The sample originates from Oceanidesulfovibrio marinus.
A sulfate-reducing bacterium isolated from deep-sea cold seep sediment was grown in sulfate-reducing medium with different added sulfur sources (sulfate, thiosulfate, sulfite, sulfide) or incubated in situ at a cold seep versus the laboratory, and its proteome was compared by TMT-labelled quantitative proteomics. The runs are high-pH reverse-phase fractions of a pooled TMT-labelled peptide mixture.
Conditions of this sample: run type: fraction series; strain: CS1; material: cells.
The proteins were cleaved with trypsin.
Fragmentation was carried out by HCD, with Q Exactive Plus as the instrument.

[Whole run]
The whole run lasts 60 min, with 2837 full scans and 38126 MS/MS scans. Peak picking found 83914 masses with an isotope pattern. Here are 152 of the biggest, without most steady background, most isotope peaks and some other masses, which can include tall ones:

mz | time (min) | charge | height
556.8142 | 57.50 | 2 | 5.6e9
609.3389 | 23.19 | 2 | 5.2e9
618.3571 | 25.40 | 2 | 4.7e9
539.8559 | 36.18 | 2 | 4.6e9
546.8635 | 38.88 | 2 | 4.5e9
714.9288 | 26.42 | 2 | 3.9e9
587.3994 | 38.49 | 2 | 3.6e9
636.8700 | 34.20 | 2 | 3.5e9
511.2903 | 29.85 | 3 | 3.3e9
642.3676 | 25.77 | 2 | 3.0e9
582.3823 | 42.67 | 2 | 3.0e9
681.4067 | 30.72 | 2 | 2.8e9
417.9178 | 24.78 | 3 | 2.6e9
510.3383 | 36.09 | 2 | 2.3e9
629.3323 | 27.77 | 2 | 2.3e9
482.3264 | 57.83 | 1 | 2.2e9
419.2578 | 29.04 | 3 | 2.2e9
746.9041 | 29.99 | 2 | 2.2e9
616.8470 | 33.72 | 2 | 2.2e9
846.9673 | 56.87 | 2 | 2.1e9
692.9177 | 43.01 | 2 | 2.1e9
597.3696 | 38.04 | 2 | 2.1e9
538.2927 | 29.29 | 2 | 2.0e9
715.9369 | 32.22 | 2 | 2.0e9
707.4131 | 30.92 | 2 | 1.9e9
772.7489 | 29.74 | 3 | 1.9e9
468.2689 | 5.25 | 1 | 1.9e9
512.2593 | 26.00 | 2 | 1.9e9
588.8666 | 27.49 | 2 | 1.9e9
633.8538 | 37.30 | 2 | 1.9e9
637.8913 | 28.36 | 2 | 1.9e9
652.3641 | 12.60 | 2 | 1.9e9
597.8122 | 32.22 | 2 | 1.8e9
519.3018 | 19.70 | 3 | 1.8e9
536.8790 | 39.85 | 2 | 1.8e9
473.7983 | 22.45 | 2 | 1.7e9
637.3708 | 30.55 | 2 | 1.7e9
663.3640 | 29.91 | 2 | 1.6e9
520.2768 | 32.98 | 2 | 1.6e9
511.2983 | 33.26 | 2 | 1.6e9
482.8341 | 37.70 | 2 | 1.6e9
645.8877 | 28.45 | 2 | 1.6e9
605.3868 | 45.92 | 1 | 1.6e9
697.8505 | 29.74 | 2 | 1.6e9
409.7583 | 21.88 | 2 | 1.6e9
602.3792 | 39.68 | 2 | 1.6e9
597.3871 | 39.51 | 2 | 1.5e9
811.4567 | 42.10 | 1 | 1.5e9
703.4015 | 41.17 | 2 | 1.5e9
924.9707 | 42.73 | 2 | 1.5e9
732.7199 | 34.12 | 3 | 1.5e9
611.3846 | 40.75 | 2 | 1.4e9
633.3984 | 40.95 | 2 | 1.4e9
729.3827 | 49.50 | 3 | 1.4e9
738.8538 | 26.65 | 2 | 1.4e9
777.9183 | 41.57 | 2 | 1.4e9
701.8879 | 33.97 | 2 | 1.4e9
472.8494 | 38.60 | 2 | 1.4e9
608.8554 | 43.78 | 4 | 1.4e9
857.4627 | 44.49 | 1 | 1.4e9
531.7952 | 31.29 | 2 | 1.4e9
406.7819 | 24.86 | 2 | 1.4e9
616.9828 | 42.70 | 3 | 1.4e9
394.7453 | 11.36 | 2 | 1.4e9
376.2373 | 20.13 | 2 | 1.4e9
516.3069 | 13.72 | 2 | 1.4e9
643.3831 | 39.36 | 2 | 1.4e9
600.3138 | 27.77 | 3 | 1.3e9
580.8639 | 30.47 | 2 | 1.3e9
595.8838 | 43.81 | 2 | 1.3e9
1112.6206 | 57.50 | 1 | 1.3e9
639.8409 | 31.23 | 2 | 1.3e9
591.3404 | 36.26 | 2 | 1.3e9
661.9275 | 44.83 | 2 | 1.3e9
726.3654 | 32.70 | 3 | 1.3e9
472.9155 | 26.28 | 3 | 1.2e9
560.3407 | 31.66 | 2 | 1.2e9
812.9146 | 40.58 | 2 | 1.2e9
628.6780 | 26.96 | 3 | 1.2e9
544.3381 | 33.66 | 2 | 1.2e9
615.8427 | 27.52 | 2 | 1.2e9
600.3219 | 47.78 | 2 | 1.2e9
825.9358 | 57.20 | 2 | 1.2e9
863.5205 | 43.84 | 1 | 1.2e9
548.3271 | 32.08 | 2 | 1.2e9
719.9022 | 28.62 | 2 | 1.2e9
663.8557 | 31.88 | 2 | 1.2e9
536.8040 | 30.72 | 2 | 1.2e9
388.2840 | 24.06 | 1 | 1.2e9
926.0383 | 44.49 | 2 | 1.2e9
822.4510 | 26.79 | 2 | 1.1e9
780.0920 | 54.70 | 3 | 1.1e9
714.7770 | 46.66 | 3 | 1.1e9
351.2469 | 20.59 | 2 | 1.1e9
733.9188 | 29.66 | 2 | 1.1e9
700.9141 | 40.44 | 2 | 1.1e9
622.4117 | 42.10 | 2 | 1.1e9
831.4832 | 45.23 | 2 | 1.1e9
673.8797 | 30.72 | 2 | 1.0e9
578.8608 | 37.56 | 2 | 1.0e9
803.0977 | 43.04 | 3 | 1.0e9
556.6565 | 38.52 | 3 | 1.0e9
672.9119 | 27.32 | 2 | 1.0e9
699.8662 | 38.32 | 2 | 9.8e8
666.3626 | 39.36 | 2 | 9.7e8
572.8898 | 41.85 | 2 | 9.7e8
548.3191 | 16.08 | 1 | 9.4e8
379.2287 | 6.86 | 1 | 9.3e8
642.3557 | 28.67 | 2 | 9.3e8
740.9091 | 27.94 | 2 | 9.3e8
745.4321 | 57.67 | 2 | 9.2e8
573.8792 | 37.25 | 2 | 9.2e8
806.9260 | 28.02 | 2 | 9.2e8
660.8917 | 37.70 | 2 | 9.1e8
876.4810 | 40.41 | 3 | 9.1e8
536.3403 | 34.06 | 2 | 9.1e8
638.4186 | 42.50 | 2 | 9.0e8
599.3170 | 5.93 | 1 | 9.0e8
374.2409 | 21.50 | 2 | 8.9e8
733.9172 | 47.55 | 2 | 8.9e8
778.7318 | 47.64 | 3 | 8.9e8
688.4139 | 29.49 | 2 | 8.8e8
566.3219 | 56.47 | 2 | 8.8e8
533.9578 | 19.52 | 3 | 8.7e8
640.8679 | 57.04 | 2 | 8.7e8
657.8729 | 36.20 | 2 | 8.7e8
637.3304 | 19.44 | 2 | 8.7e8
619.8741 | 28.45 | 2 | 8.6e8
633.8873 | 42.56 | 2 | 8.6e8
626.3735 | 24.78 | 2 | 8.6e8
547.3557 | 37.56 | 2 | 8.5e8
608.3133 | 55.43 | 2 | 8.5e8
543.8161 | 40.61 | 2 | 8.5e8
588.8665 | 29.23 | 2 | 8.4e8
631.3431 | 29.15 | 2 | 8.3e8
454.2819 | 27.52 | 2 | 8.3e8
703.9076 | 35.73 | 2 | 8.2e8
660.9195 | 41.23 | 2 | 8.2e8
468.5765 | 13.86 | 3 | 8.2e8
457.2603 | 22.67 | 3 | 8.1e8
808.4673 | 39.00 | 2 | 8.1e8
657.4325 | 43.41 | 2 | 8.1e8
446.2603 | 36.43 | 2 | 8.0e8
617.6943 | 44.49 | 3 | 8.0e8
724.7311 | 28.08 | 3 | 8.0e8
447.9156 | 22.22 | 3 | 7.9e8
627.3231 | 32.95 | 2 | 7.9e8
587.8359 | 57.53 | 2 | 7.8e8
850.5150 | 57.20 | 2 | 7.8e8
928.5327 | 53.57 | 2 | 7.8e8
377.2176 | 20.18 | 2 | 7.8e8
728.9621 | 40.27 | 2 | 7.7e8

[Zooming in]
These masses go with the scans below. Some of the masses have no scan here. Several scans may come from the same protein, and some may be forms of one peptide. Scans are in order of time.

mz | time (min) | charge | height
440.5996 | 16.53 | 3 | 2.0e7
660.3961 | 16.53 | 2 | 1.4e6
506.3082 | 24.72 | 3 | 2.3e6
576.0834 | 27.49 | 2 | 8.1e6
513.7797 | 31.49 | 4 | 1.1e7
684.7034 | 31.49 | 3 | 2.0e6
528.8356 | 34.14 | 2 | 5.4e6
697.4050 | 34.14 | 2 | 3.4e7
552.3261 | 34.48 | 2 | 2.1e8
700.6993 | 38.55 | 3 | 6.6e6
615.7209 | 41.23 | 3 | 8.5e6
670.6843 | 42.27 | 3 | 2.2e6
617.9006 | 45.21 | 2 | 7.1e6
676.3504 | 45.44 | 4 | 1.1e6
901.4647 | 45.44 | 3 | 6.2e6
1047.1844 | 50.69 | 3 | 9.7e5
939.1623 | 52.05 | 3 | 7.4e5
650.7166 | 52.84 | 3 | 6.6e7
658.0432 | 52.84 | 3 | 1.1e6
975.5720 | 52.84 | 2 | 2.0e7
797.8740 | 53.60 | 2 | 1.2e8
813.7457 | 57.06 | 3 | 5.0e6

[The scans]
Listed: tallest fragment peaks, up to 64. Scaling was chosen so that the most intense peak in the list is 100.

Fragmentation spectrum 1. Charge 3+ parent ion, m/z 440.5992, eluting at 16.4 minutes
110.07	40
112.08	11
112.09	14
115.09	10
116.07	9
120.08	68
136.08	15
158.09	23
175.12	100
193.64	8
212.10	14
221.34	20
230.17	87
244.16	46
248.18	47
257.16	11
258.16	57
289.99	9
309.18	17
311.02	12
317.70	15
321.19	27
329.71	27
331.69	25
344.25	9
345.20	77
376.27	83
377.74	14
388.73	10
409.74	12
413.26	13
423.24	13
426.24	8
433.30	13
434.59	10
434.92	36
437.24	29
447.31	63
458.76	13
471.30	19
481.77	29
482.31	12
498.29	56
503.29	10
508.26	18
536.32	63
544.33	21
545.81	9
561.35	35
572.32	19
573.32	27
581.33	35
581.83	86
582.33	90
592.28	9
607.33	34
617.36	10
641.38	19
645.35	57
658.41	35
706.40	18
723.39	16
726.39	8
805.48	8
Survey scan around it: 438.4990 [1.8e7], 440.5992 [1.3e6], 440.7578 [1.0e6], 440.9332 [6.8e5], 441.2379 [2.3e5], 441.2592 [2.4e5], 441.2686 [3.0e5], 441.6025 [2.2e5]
Top candidate: [TMT6plex]-REFPNAK[TMT6plex] (secure, 99%)
Protein: Response regulator (DQK91_00685, A0A6P1ZPK3)
Peak identities: 112.09 R-NH3 immonium, 120.08 F immonium, 193.64 b1 2+, 230.17 whole tag, 258.16 b2 2+, 321.19 y4-NH3 2+, 329.71 y4 2+, 331.69 b3 2+, 376.27 y1, 434.59 p-H2O 3+, 434.92 p-NH3 3+, 437.24 b5 2+, 447.31 y2, 498.29 b2-NH3, 544.33 y3-NH3, 561.35 y3, 641.38 y4-NH3, 645.35 b3-NH3, 658.41 y4, 805.48 y5

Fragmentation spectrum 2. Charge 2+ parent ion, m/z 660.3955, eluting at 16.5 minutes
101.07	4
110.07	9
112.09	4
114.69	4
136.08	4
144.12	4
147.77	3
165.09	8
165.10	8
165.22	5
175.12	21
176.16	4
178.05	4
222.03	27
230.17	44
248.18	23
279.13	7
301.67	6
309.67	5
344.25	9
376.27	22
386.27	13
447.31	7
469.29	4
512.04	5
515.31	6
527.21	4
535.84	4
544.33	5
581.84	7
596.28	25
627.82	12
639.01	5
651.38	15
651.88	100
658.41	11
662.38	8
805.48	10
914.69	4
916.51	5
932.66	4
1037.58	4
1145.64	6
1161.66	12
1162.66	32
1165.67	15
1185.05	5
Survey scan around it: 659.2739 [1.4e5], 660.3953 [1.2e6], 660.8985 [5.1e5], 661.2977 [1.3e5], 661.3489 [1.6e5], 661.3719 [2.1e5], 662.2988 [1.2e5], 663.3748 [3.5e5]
Same neutral mass as scan 1, in a different charge state and at about the same time. The peaks in common include scan 1's y1, y2, y4 and y5.
Top candidate: [TMT6plex]-REFPNAK[TMT6plex] (probable, 90%)
Protein: Response regulator (DQK91_00685, A0A6P1ZPK3)
Peak identities: 112.09 R-NH3 immonium, 230.17 whole tag, 376.27 y1, 386.27 b1, 447.31 y2, 515.31 b2, 544.33 y3-NH3, 651.88 p-NH3 2+, 658.41 y4, 662.38 b3, 805.48 y5, 916.51 y6-H2O

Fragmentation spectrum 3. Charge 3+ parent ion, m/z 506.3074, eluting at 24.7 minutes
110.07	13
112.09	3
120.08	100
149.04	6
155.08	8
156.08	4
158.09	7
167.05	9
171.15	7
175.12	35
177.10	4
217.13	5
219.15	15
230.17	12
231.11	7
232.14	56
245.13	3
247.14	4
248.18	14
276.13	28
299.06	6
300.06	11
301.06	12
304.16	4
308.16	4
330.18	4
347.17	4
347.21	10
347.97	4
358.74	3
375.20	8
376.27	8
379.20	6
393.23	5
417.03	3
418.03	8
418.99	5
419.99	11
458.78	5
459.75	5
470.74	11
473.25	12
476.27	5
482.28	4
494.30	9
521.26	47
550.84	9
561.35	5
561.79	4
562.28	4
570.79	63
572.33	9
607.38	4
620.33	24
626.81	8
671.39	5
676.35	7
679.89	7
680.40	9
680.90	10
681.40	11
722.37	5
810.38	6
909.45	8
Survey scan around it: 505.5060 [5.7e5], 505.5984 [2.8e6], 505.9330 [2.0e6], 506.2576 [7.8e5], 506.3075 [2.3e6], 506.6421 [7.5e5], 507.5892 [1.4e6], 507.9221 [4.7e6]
Top candidate: [TMT6plex]-K[TMT6plex]EAEAILER (probable, 90%)
Protein: U32 family peptidase (E8L03_19440, A0ABX6NJX4)
Peak identities: 112.09 R-NH3 immonium, 158.09 y1-NH3, 175.12 y1, 230.17 whole tag, 304.16 y2, 358.74 b2 2+, 458.78 b4 2+, 494.30 b5 2+, 550.84 b6 2+, 607.38 b7 2+

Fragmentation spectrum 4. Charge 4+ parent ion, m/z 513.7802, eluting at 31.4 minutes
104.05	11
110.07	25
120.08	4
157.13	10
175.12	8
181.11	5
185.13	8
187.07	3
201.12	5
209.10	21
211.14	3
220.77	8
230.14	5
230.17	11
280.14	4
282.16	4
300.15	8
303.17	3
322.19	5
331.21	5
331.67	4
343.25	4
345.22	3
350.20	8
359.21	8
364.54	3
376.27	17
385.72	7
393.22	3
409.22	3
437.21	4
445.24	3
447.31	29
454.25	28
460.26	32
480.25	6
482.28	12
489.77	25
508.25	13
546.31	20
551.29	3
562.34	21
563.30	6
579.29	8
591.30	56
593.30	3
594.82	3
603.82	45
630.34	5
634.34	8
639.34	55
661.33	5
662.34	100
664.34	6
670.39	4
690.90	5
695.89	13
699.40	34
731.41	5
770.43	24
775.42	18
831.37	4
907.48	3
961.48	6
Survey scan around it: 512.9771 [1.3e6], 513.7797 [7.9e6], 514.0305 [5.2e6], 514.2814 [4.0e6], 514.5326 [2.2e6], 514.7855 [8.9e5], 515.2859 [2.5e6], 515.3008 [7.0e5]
Top candidate: [TMT6plex]-ETMALADLAHAHDAK[TMT6plex] (secure, 99%)
Protein: U32 family peptidase (E8L03_19440, A0ABX6NJX4)
Peak identities: 104.05 M immonium, 110.07 H immonium, 157.13 int AL-CO, 181.11 int AH-CO, 185.13 int AL, 187.07 int AD, 209.10 int AH, 230.17 whole tag, 280.14 int AHA, 300.15 int LAD, 303.17 y6 3+, 322.19 int LAH, 350.20 y4 2+, 359.21 b1, 364.54 y8 3+, 376.27 y1, 385.72 y5 2+, 393.22 int LAHA, 437.21 int DLAH, 445.24 y6-H2O 2+, 447.31 y2, 454.25 y6 2+, 460.26 b2, 489.77 y7 2+, 546.31 y8 2+, 562.34 y3, 563.30 a3, 591.30 b3, 594.82 y9-H2O 2+, 603.82 y9 2+, 630.34 y10-H2O 2+, 634.34 a4, 639.34 y10 2+, 662.34 b4, 695.89 y11 2+, 699.40 y4, 731.41 y12 2+, 770.43 y5, 775.42 b5, 907.48 y6, 961.48 b7

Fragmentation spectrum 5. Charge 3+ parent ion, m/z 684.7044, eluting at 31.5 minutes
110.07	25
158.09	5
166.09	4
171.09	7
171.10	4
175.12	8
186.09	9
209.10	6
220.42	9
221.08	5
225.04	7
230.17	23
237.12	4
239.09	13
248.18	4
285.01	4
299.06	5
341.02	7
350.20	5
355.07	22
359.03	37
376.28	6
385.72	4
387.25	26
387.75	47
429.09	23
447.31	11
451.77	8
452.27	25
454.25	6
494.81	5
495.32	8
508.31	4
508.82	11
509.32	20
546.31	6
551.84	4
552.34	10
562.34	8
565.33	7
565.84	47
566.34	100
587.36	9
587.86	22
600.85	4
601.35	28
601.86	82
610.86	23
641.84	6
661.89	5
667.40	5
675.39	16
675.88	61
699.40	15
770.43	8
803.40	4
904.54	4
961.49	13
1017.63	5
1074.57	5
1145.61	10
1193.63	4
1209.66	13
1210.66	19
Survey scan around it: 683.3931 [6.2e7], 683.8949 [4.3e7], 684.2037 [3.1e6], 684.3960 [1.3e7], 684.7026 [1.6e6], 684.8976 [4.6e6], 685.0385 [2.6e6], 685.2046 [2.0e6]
The same neutral mass as scan 4, in a different charge state and at about the same time. Shared peaks include that scan's y2, y3, y4, y4 2+, y5, y5 2+, y6 2+ and y8 2+.
Top candidate: [TMT6plex]-ETMALADLAHAHDAK[TMT6plex] (probable, 90%)
Protein: U32 family peptidase (E8L03_19440, A0ABX6NJX4)
Peak identities: 110.07 H immonium, 230.17 whole tag, 350.20 y4 2+, 376.28 y1, 385.72 y5 2+, 447.31 y2, 454.25 y6 2+, 546.31 y8 2+, 562.34 y3, 641.84 b10 2+, 699.40 y4, 770.43 y5, 803.40 b13 2+, 961.49 b7, 1074.57 b8, 1145.61 b9

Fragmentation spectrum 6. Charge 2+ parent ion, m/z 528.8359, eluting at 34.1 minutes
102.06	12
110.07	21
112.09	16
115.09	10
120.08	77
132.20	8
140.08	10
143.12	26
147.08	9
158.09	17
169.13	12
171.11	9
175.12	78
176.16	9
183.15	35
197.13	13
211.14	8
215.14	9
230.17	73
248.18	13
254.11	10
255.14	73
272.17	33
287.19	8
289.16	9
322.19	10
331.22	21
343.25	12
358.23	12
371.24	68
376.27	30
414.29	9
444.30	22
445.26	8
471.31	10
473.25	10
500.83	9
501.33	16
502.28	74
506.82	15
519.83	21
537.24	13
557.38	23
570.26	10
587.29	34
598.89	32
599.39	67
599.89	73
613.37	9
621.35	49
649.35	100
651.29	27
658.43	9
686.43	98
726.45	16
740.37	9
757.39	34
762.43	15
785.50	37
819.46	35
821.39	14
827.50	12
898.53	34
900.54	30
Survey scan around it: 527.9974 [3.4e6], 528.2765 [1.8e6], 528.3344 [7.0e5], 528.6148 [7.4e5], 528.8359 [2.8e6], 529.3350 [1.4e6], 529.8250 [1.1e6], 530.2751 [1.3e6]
Top candidate: [TMT6plex]-TLLEVPR (secure, 99%)
Protein: U32 family peptidase (E8L03_19440, A0ABX6NJX4)
Peak identities: 102.06 E immonium, 112.09 R-NH3 immonium, 158.09 y1-NH3, 175.12 y1, 230.17 whole tag, 255.14 y2-NH3, 272.17 y2, 331.22 b1, 371.24 y3, 444.30 b2, 519.83 p-H2O 2+, 557.38 b3, 613.37 y5, 658.43 a4, 686.43 b4, 726.45 y6, 785.50 b5

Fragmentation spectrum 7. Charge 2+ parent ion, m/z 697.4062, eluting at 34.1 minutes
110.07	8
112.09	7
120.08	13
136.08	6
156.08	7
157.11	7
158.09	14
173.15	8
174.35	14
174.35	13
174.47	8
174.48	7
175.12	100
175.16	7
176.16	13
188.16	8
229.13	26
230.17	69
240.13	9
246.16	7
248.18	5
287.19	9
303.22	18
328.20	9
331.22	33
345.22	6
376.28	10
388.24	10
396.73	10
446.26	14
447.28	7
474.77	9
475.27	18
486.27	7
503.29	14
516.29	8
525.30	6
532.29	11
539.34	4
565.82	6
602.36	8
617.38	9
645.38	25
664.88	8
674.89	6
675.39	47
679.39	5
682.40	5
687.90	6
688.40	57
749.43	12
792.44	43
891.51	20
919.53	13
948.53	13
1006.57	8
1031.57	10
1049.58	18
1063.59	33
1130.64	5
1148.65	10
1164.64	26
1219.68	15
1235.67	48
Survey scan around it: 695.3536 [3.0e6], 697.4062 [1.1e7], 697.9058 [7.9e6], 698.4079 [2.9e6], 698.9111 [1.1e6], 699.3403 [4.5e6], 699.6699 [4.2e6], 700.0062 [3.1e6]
Top candidate: [TMT6plex]-TGSGLFVGTVAR (secure, 99%)
Protein: U32 family peptidase (E8L03_19440, A0ABX6NJX4)
Peak identities: 112.09 R-NH3 immonium, 120.08 F immonium, 157.11 y1-H2O, 158.09 y1-NH3, 175.12 y1, 229.13 y2-NH3, 230.17 whole tag, 246.16 y2, 303.22 a1, 328.20 y3-NH3, 331.22 b1, 345.22 y3, 388.24 b2, 447.28 a3, 475.27 b3, 486.27 y5-NH3, 503.29 y5, 532.29 b4, 602.36 y6, 617.38 a5, 645.38 b5, 688.40 p-H2O 2+, 749.43 y7, 792.44 b6, 891.51 b7, 919.53 y9, 948.53 b8, 1006.57 y10, 1031.57 b9-H2O, 1049.58 b9, 1063.59 y11, 1130.64 b10-H2O, 1148.65 b10, 1219.68 b11

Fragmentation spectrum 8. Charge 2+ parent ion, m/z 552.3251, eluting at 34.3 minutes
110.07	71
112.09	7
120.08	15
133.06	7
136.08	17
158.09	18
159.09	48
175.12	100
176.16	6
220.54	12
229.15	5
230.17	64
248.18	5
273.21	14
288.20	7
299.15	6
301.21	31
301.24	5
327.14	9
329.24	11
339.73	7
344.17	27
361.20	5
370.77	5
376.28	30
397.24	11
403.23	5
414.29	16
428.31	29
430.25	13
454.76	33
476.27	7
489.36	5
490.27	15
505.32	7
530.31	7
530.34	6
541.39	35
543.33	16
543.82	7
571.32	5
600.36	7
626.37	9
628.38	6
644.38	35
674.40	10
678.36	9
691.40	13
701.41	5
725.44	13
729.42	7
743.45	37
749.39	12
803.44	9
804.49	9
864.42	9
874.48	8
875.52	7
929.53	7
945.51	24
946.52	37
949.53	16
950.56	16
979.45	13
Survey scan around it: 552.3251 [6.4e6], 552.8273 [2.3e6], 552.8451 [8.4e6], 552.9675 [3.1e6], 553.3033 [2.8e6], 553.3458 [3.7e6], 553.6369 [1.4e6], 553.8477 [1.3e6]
Top candidate: [TMT6plex]-AELTVWR (secure, 99%)
Protein: Probable periplasmic serine endoprotease DegP-like (DQK91_06545, A0A6P1ZJX4)
Peak identities: 112.09 R-NH3 immonium, 158.09 y1-NH3, 159.09 W immonium, 175.12 y1, 230.17 whole tag, 273.21 a1, 301.21 b1, 344.17 y2-NH3, 361.20 y2, 430.25 b2, 543.33 b3, 626.37 b4-H2O, 644.38 b4, 674.40 y5, 725.44 b5-H2O, 743.45 b5, 803.44 y6, 929.53 b6

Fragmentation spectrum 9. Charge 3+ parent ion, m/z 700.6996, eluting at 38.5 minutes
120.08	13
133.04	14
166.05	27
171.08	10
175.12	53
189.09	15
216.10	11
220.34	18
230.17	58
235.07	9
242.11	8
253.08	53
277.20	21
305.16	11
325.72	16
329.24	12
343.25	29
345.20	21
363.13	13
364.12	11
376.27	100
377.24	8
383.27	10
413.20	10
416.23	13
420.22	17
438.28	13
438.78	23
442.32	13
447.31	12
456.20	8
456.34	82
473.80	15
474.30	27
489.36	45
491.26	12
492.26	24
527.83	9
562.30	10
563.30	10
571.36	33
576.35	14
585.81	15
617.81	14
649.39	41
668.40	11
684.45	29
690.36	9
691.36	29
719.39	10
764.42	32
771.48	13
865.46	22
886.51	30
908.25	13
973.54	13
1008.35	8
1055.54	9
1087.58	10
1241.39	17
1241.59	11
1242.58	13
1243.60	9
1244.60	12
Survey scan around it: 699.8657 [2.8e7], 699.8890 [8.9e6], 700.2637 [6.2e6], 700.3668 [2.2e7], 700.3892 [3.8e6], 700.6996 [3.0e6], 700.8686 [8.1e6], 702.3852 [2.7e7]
Top candidate: [TMT6plex]-VIELSDSNM[Oxidation]TDC[Carbamidomethyl]LK[TMT6plex] as its M+1 isotope (secure, 99%)
Protein: PPM-type phosphatase domain-containing protein (E8L03_11380, A0ABX6NHG9)
Peak identities: 133.04 C(cam) immonium, 230.17 whole tag, 329.24 b1, 363.13 int NM[Oxidation]T, 364.12 int M[Oxidation]TD, 376.27 y1, 442.32 b2, 489.36 y2, 571.36 b3, 649.39 y3, 684.45 b4, 764.42 y4, 771.48 b5, 865.46 y5, 886.51 b6, 973.54 b7, 1087.58 b8

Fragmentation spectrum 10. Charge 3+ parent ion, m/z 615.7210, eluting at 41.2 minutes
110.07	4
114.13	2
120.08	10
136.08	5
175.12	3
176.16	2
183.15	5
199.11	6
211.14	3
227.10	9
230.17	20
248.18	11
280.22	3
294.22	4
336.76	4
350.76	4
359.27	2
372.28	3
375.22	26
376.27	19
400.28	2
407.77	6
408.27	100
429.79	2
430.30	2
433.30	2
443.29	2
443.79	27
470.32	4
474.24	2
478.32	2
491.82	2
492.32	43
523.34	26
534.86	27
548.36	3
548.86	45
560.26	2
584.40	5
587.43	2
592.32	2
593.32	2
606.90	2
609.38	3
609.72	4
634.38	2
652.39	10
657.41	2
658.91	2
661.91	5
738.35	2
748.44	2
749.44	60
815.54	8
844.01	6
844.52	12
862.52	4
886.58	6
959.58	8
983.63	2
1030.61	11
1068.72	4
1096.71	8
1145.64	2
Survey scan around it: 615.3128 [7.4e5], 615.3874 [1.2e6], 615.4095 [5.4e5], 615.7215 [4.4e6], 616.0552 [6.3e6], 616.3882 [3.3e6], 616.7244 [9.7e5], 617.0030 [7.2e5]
Top candidate: [TMT6plex]-K[TMT6plex]IDAPLPEFK[TMT6plex] (secure, 99%)
Protein: PPM-type phosphatase domain-containing protein (E8L03_11380, A0ABX6NHG9)
Peak identities: 120.08 F immonium, 183.15 int PL-CO, 199.11 int PE-CO, 211.14 int PL, 227.10 int PE, 230.17 whole tag, 294.22 b1 2+, 350.76 b2 2+, 375.22 y4 2+, 376.27 y1, 408.27 b3 2+, 443.79 b4 2+, 492.32 b5 2+, 523.34 y2, 548.86 b6 2+, 587.43 b1, 609.72 p-H2O 3+, 634.38 y3-H2O, 652.39 y3, 661.91 b8 2+, 749.44 y4, 815.54 b3, 844.52 y5-H2O, 862.52 y5, 886.58 b4, 959.58 y6, 983.63 b5, 1030.61 y7, 1068.72 a6, 1096.71 b6, 1145.64 y8

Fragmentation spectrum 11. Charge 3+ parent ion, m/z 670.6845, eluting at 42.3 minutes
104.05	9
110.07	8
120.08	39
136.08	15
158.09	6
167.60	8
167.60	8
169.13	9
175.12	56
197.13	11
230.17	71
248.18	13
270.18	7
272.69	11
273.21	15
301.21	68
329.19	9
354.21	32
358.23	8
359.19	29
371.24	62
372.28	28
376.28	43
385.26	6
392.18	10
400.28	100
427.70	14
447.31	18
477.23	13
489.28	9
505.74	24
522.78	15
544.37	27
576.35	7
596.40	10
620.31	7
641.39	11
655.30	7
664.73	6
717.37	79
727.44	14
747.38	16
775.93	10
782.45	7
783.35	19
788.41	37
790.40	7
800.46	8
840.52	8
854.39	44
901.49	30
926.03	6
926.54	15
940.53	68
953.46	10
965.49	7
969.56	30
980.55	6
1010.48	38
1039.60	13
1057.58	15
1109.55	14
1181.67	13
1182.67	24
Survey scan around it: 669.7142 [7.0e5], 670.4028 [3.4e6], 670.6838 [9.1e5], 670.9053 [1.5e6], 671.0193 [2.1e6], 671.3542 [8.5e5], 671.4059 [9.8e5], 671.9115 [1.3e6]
Top candidate: [TMT6plex]-YM[Oxidation]DAGAVGVIAPMVNTR (secure, 99%)
Protein: 2,4-dihydroxyhept-2-ene-1,7-dioic acid aldolase (E8L03_09000, A0ABX6NEP1)
Peak identities: 104.05 M immonium, 136.08 Y immonium, 158.09 y1-NH3, 175.12 y1, 230.17 whole tag, 270.18 int GVI, 359.19 y6 2+, 489.28 y4, 620.31 y5, 655.30 b3, 717.37 y6, 783.35 b5, 788.41 y7, 790.40 b6-CH4SO, 854.39 b6, 901.49 y8, 953.46 b7, 1010.48 b8, 1057.58 y10, 1109.55 b9

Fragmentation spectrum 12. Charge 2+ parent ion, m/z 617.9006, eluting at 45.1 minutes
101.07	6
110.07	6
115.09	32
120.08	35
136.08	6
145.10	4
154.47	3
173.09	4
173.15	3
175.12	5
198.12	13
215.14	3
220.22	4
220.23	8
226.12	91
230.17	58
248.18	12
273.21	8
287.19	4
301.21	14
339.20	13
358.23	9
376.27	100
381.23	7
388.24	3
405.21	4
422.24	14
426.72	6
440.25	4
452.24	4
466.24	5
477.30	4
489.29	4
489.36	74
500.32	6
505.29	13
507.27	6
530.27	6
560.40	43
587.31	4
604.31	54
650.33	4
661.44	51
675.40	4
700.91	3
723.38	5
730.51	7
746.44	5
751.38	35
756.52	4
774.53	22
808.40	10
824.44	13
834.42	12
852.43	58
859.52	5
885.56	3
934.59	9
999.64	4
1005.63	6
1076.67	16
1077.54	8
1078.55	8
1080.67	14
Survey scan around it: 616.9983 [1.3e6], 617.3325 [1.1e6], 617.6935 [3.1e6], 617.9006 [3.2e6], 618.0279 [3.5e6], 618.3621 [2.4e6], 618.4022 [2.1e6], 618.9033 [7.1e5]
Top candidate: [TMT6plex]-AGFLGALK[TMT6plex] (secure, 98%)
Protein: Ribosomal RNA large subunit methyltransferase E (rlmE, A0A6P1ZIQ4)
Peak identities: 120.08 F immonium, 230.17 whole tag, 273.21 a1, 301.21 b1, 358.23 b2, 376.27 y1, 477.30 a3, 489.36 y2, 505.29 b3, 560.40 y3, 675.40 b5, 730.51 y5, 746.44 b6, 859.52 b7, 934.59 y7
Further peaks fit a co-eluting peptide: [TMT6plex]-GTTDFTPQLTALK[TMT6plex], charge 3, m/z 617.69; its peaks: 388.24 b2, 489.29 b3, 604.31 b4, 661.44 y4, 751.38 b5, 774.53 y5, 852.43 b6, 999.64 y7, 1077.54 b8

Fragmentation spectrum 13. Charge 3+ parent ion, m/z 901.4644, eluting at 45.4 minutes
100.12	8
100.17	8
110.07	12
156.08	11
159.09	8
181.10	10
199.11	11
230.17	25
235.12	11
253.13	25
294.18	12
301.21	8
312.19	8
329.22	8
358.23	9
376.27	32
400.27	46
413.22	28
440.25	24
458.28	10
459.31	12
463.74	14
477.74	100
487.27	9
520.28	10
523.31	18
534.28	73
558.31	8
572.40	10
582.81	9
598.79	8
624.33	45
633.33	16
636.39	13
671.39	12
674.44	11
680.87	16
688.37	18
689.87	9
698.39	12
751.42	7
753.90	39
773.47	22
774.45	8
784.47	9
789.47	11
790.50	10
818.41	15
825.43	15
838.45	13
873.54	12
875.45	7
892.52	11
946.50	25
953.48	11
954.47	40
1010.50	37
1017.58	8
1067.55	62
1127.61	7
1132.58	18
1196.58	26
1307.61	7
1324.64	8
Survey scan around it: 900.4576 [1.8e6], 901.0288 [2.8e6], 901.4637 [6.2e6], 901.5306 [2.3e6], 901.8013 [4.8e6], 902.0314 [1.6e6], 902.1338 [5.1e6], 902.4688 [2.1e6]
Top candidate: [TMT6plex]-IDTEHELPTLQWGDSDIM[Oxidation]K[TMT6plex] (secure, 99%)
Protein: Probable periplasmic serine endoprotease DegP-like (DQK91_06545, A0A6P1ZJX4)
Peak identities: 110.07 H immonium, 159.09 W immonium, 181.10 int PT-H2O, 199.11 int PT, 230.17 whole tag, 294.18 int LPT-H2O, 312.19 int LPT, 376.27 y1, 413.22 b5 2+, 440.25 int PTLQ, 458.28 b2, 459.31 y2-CH4SO, 477.74 b6 2+, 523.31 y2, 534.28 b7 2+, 572.40 y3-CH4SO, 582.81 b8 2+, 598.79 y8 2+, 624.33 b9-H2O 2+, 633.33 b9 2+, 636.39 y3, 680.87 b10-H2O 2+, 688.37 b4, 689.87 b10 2+, 751.42 y4, 753.90 b11 2+, 774.45 y5-CH4SO, 818.41 y12 2+, 825.43 b5, 838.45 y5, 875.45 b13 2+, 946.50 y7-CH4SO, 953.48 y6, 954.47 b6, 1010.50 y7, 1067.55 b7, 1132.58 y8-CH4SO, 1196.58 y8, 1307.61 y9-NH3, 1324.64 y9
Further peaks fit a co-eluting peptide: [TMT6plex]-QEALLLDDINAK[TMT6plex], charge 2, m/z 901.03; its peaks: 487.27 b2, 558.31 b3, 671.39 b4, 674.44 y4, 784.47 b5, 789.47 y5, 1017.58 y7, 1127.61 b8

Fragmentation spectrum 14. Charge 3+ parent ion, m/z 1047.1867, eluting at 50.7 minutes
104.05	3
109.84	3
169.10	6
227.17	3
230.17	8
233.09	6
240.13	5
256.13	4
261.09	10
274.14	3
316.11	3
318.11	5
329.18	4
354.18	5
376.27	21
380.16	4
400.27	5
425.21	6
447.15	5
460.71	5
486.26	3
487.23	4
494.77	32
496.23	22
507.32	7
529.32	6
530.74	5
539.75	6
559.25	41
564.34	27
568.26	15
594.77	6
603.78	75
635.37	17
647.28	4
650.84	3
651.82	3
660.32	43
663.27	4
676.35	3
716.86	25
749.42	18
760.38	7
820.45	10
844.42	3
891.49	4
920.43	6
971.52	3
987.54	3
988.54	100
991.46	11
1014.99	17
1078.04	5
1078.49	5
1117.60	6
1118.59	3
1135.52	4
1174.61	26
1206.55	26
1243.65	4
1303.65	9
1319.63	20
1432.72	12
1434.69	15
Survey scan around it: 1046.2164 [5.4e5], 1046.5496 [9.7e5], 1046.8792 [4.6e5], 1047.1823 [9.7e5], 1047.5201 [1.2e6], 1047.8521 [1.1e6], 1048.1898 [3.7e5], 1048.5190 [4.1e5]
Top candidate: [TMT6plex]-ALDM[Oxidation]DEASGALISSVMEGEPAANAGMK[TMT6plex] (secure, 99%)
Protein: Probable periplasmic serine endoprotease DegP-like (DQK91_06545, A0A6P1ZJX4)
Peak identities: 104.05 M immonium, 169.10 int PA, 227.17 int LI, 230.17 whole tag, 233.09 int ME-CO, 240.13 int PAA, 256.13 int SSV-H2O, 261.09 int ME, 274.14 int SSV, 316.11 int DEA, 318.11 int MEG, 329.18 int SGAL, 354.18 int PAAN, 376.27 y1, 425.21 int PAANA, 447.15 int MEGE, 486.26 y8-NH3 2+, 494.77 y8 2+, 507.32 y2, 529.32 b3, 564.34 y3, 635.37 y4, 676.35 b4, 749.42 y5, 820.45 y6, 891.49 y7, 920.43 b6, 971.52 y8-NH3, 988.54 y8, 991.46 b7, 1078.49 b8, 1135.52 b9, 1174.61 y10, 1206.55 b10, 1303.65 y11, 1319.63 b11, 1432.72 b12, 1434.69 y12

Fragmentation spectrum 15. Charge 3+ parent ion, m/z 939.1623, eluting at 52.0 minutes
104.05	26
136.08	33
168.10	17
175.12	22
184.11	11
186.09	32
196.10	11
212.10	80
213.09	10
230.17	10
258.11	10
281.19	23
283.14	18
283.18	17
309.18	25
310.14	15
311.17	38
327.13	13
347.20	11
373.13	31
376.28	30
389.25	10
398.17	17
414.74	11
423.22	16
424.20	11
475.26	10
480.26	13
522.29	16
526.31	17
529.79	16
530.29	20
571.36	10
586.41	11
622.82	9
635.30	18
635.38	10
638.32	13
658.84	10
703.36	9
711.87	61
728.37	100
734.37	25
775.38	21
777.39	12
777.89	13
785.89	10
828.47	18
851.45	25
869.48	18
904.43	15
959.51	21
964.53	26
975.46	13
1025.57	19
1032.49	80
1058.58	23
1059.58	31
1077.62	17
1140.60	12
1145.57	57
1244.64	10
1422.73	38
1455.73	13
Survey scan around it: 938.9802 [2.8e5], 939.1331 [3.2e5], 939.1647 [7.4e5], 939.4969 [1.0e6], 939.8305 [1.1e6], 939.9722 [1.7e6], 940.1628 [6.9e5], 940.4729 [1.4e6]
Top candidate: ANPPDIVITDIIMPGQDGVETIHTIR (probable, 90%)
Protein: Response regulator (DQK91_00685, A0A6P1ZPK3)
Peak identities: 104.05 M immonium, 175.12 y1, 186.09 b2, 283.14 b3, 310.14 int PPD, 389.25 y3, 398.17 int PGQD, 423.22 int PPDI, 522.29 int PPDIV, 526.31 y4, 635.38 int PPDIVI, 703.36 y13-NH3 2+, 711.87 y13 2+, 777.39 y14 2+, 777.89 y14 2+ isotope, 869.48 y7, 1025.57 y9, 1140.60 y10, 1422.73 y13

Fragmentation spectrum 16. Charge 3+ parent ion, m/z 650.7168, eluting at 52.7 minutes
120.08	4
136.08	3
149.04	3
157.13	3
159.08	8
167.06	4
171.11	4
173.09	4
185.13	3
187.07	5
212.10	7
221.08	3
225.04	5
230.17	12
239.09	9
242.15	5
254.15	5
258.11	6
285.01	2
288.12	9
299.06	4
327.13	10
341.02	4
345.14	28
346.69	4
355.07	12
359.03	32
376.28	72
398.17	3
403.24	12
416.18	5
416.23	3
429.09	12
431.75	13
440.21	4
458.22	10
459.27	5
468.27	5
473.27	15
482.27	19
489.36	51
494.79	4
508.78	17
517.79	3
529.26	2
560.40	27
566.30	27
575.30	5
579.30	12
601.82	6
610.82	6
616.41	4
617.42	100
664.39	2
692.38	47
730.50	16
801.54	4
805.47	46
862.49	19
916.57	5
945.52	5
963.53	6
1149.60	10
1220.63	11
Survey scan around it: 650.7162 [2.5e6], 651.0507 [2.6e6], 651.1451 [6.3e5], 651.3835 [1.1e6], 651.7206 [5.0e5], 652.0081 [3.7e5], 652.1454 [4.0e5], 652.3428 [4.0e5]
Top candidate: [TMT6plex]-GEYLLGTADALGALK[TMT6plex] (secure, 99%)
Protein: Response regulator (DQK91_00685, A0A6P1ZPK3)
Peak identities: 136.08 Y immonium, 157.13 int AL-CO, 159.08 int GT, 171.11 int LG, 173.09 int TA, 185.13 int AL, 187.07 int AD, 230.17 whole tag, 242.15 int ALG, 258.11 int ADA, 288.12 int TAD, 345.14 int GTAD, 376.28 y1, 416.23 b2, 489.36 y2, 560.40 y3, 579.30 b3, 617.42 y4, 664.39 a4, 692.38 b4, 730.50 y5, 801.54 y6, 805.47 b5, 862.49 b6, 916.57 y7, 945.52 b7-H2O, 963.53 b7, 1149.60 b9, 1220.63 b10

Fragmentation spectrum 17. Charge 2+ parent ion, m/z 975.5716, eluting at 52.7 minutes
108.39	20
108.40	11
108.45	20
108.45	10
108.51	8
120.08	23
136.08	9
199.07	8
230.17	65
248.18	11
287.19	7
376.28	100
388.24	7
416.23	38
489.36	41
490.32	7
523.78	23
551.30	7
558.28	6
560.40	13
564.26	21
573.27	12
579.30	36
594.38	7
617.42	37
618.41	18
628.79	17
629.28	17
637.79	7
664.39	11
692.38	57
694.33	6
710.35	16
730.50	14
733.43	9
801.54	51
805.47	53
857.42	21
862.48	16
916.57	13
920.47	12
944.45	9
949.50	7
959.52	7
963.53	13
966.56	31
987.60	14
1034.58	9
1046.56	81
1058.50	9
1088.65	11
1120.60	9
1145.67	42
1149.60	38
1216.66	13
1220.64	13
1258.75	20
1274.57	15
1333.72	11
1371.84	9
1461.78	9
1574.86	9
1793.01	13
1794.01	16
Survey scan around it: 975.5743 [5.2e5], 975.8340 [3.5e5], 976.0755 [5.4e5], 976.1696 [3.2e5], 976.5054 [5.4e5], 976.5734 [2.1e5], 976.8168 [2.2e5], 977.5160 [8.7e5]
Same neutral mass as scan 16, in a different charge state and at about the same time. Recurring here: scan 16's b10, y1, y2, y3, y4, y5, y6 and y7.
Top candidate: [TMT6plex]-GEYLLGTADALGALK[TMT6plex] (secure, 99%)
Protein: Response regulator (DQK91_00685, A0A6P1ZPK3)
Peak identities: 136.08 Y immonium, 230.17 whole tag, 287.19 b1, 376.28 y1, 388.24 a2, 416.23 b2, 489.36 y2, 551.30 a3, 560.40 y3, 579.30 b3, 617.42 y4, 664.39 a4, 692.38 b4, 730.50 y5, 801.54 y6, 805.47 b5, 862.48 b6, 916.57 y7, 963.53 b7, 966.56 p-H2O 2+, 987.60 y8, 1034.58 b8, 1088.65 y9, 1145.67 y10, 1149.60 b9, 1220.64 b10, 1258.75 y11, 1333.72 b11, 1371.84 y12, 1461.78 b13, 1574.86 b14

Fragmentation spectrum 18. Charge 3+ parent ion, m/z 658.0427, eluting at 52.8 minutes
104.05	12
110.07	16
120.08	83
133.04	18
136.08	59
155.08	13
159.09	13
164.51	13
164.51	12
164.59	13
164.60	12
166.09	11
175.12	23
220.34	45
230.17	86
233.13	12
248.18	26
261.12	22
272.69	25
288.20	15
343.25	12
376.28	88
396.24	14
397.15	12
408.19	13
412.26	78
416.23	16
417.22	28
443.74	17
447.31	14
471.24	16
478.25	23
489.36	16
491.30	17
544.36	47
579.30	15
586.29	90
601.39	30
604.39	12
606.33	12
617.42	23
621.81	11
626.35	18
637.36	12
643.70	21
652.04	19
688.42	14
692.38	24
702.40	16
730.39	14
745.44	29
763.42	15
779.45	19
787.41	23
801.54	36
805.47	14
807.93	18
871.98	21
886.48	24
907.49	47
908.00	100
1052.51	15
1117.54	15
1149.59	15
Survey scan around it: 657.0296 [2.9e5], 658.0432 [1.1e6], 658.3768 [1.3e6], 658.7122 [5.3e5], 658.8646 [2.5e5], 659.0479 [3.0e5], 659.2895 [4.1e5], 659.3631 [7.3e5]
Relative to scan 17, the neutral mass is about 21.98 Da heavier. The peaks in common include scan 17's b2, b3, b4, b5, y1, y2, y4 and y6.
Top candidate: [TMT6plex]-GEYLLGTADALGALK[TMT6plex] and a sodium ion in place of a proton (+21.982 Da), position not fixed by the fragments (probable, 90%)
Protein: Response regulator (DQK91_00685, A0A6P1ZPK3)
Peak identities: 136.08 Y immonium, 230.17 whole tag, 376.28 y1, 416.23 b2, 489.36 y2, 579.30 b3, 617.42 y4, 652.04 p-H2O 3+, 692.38 b4, 801.54 y6, 805.47 b5

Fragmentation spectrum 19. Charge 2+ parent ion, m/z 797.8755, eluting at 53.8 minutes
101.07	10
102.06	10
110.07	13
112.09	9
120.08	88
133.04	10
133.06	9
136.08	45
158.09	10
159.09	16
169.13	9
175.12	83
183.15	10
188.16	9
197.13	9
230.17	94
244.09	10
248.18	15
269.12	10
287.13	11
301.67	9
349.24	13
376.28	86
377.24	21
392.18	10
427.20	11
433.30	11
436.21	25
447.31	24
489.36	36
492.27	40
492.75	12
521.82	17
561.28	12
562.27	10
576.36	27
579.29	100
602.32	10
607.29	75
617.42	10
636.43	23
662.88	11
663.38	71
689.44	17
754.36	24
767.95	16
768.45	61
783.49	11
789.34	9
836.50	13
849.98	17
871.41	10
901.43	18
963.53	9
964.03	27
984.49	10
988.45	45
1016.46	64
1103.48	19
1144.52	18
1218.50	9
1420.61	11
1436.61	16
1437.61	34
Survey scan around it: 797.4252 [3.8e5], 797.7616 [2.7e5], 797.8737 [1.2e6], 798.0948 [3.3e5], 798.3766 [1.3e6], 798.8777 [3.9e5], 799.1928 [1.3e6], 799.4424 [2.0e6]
Top candidate: [TMT6plex]-FDDFFDQFER (secure, 99%)
Protein: Probable periplasmic serine endoprotease DegP-like (DQK91_06545, A0A6P1ZJX4)
Peak identities: 101.07 Q immonium, 102.06 E immonium, 112.09 R-NH3 immonium, 120.08 F immonium, 158.09 y1-NH3, 175.12 y1, 230.17 whole tag, 244.09 int DQ, 287.13 y2-NH3, 349.24 a1, 377.24 b1, 492.27 b2, 561.28 y4-H2O, 562.27 y4-NH3, 579.29 y4, 607.29 b3, 754.36 b4, 901.43 b5, 988.45 y7, 1016.46 b6, 1103.48 y8, 1144.52 b7, 1218.50 y9

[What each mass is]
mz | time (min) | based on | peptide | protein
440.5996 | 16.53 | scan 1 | [TMT6plex]-REFPNAK[TMT6plex] | Response regulator (A0A6P1ZPK3)
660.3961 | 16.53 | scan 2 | [TMT6plex]-REFPNAK[TMT6plex] | Response regulator (A0A6P1ZPK3)
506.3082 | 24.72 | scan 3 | [TMT6plex]-K[TMT6plex]EAEAILER | U32 family peptidase (A0ABX6NJX4)
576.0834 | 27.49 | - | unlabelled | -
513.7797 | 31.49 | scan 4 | [TMT6plex]-ETMALADLAHAHDAK[TMT6plex] | U32 family peptidase (A0ABX6NJX4)
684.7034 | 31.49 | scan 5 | [TMT6plex]-ETMALADLAHAHDAK[TMT6plex] | U32 family peptidase (A0ABX6NJX4)
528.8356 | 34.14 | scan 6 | [TMT6plex]-TLLEVPR | U32 family peptidase (A0ABX6NJX4)
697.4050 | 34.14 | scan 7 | [TMT6plex]-TGSGLFVGTVAR | U32 family peptidase (A0ABX6NJX4)
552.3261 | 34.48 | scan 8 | [TMT6plex]-AELTVWR | Probable periplasmic serine endoprotease DegP-like (A0A6P1ZJX4)
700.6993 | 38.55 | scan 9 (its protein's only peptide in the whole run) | [TMT6plex]-VIELSDSNM[Oxidation]TDC[Carbamidomethyl]LK[TMT6plex] as its M+1 isotope | PPM-type phosphatase domain-containing protein (A0ABX6NHG9) (rests on one peptide)
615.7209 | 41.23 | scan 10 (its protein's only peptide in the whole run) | [TMT6plex]-K[TMT6plex]IDAPLPEFK[TMT6plex] | PPM-type phosphatase domain-containing protein (A0ABX6NHG9) (rests on one peptide)
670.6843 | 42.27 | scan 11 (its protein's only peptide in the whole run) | [TMT6plex]-YM[Oxidation]DAGAVGVIAPMVNTR | 2,4-dihydroxyhept-2-ene-1,7-dioic acid aldolase (A0ABX6NEP1) (rests on one peptide)
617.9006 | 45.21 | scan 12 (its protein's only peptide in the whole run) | [TMT6plex]-AGFLGALK[TMT6plex] | rlmE (rests on one peptide)
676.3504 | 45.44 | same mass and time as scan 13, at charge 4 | [TMT6plex]-IDTEHELPTLQWGDSDIM[Oxidation]K[TMT6plex] | Probable periplasmic serine endoprotease DegP-like (A0A6P1ZJX4)
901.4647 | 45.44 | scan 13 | [TMT6plex]-IDTEHELPTLQWGDSDIM[Oxidation]K[TMT6plex] | Probable periplasmic serine endoprotease DegP-like (A0A6P1ZJX4)
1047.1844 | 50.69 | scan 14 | [TMT6plex]-ALDM[Oxidation]DEASGALISSVMEGEPAANAGMK[TMT6plex] | Probable periplasmic serine endoprotease DegP-like (A0A6P1ZJX4)
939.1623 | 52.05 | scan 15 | ANPPDIVITDIIMPGQDGVETIHTIR | Response regulator (A0A6P1ZPK3)
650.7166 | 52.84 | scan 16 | [TMT6plex]-GEYLLGTADALGALK[TMT6plex] | Response regulator (A0A6P1ZPK3)
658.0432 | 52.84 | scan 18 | [TMT6plex]-GEYLLGTADALGALK[TMT6plex] plus a sodium ion in place of a proton (+21.982 Da), site not determined | Response regulator (A0A6P1ZPK3)
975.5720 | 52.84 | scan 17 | [TMT6plex]-GEYLLGTADALGALK[TMT6plex] | Response regulator (A0A6P1ZPK3)
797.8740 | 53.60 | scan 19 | [TMT6plex]-FDDFFDQFER | Probable periplasmic serine endoprotease DegP-like (A0A6P1ZJX4)
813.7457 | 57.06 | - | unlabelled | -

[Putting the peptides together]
- Scans 1, 2, 15, 16, 17 and 18: 3 peptides of Response regulator (DQK91_00685, A0A6P1ZPK3). These scans cover residues 43-75 and 88-102 of its 122 residues.
- Scans 3, 4, 5, 6 and 7: 4 peptides of U32 family peptidase (E8L03_19440, A0ABX6NJX4). These scans cover residues 57-71, 238-244, 281-289 and 318-329 of its 737 residues.
- Scans 8, 13, 14 and 19: 4 peptides of Probable periplasmic serine endoprotease DegP-like (DQK91_06545, A0A6P1ZJX4). These scans cover residues 85-94, 166-184, 300-326 and 358-364 of its 495 residues.
- Scans 9 and 10: 2 peptides of PPM-type phosphatase domain-containing protein (E8L03_11380, A0ABX6NHG9). These scans cover residues 94-107 and 177-186 of its 361 residues.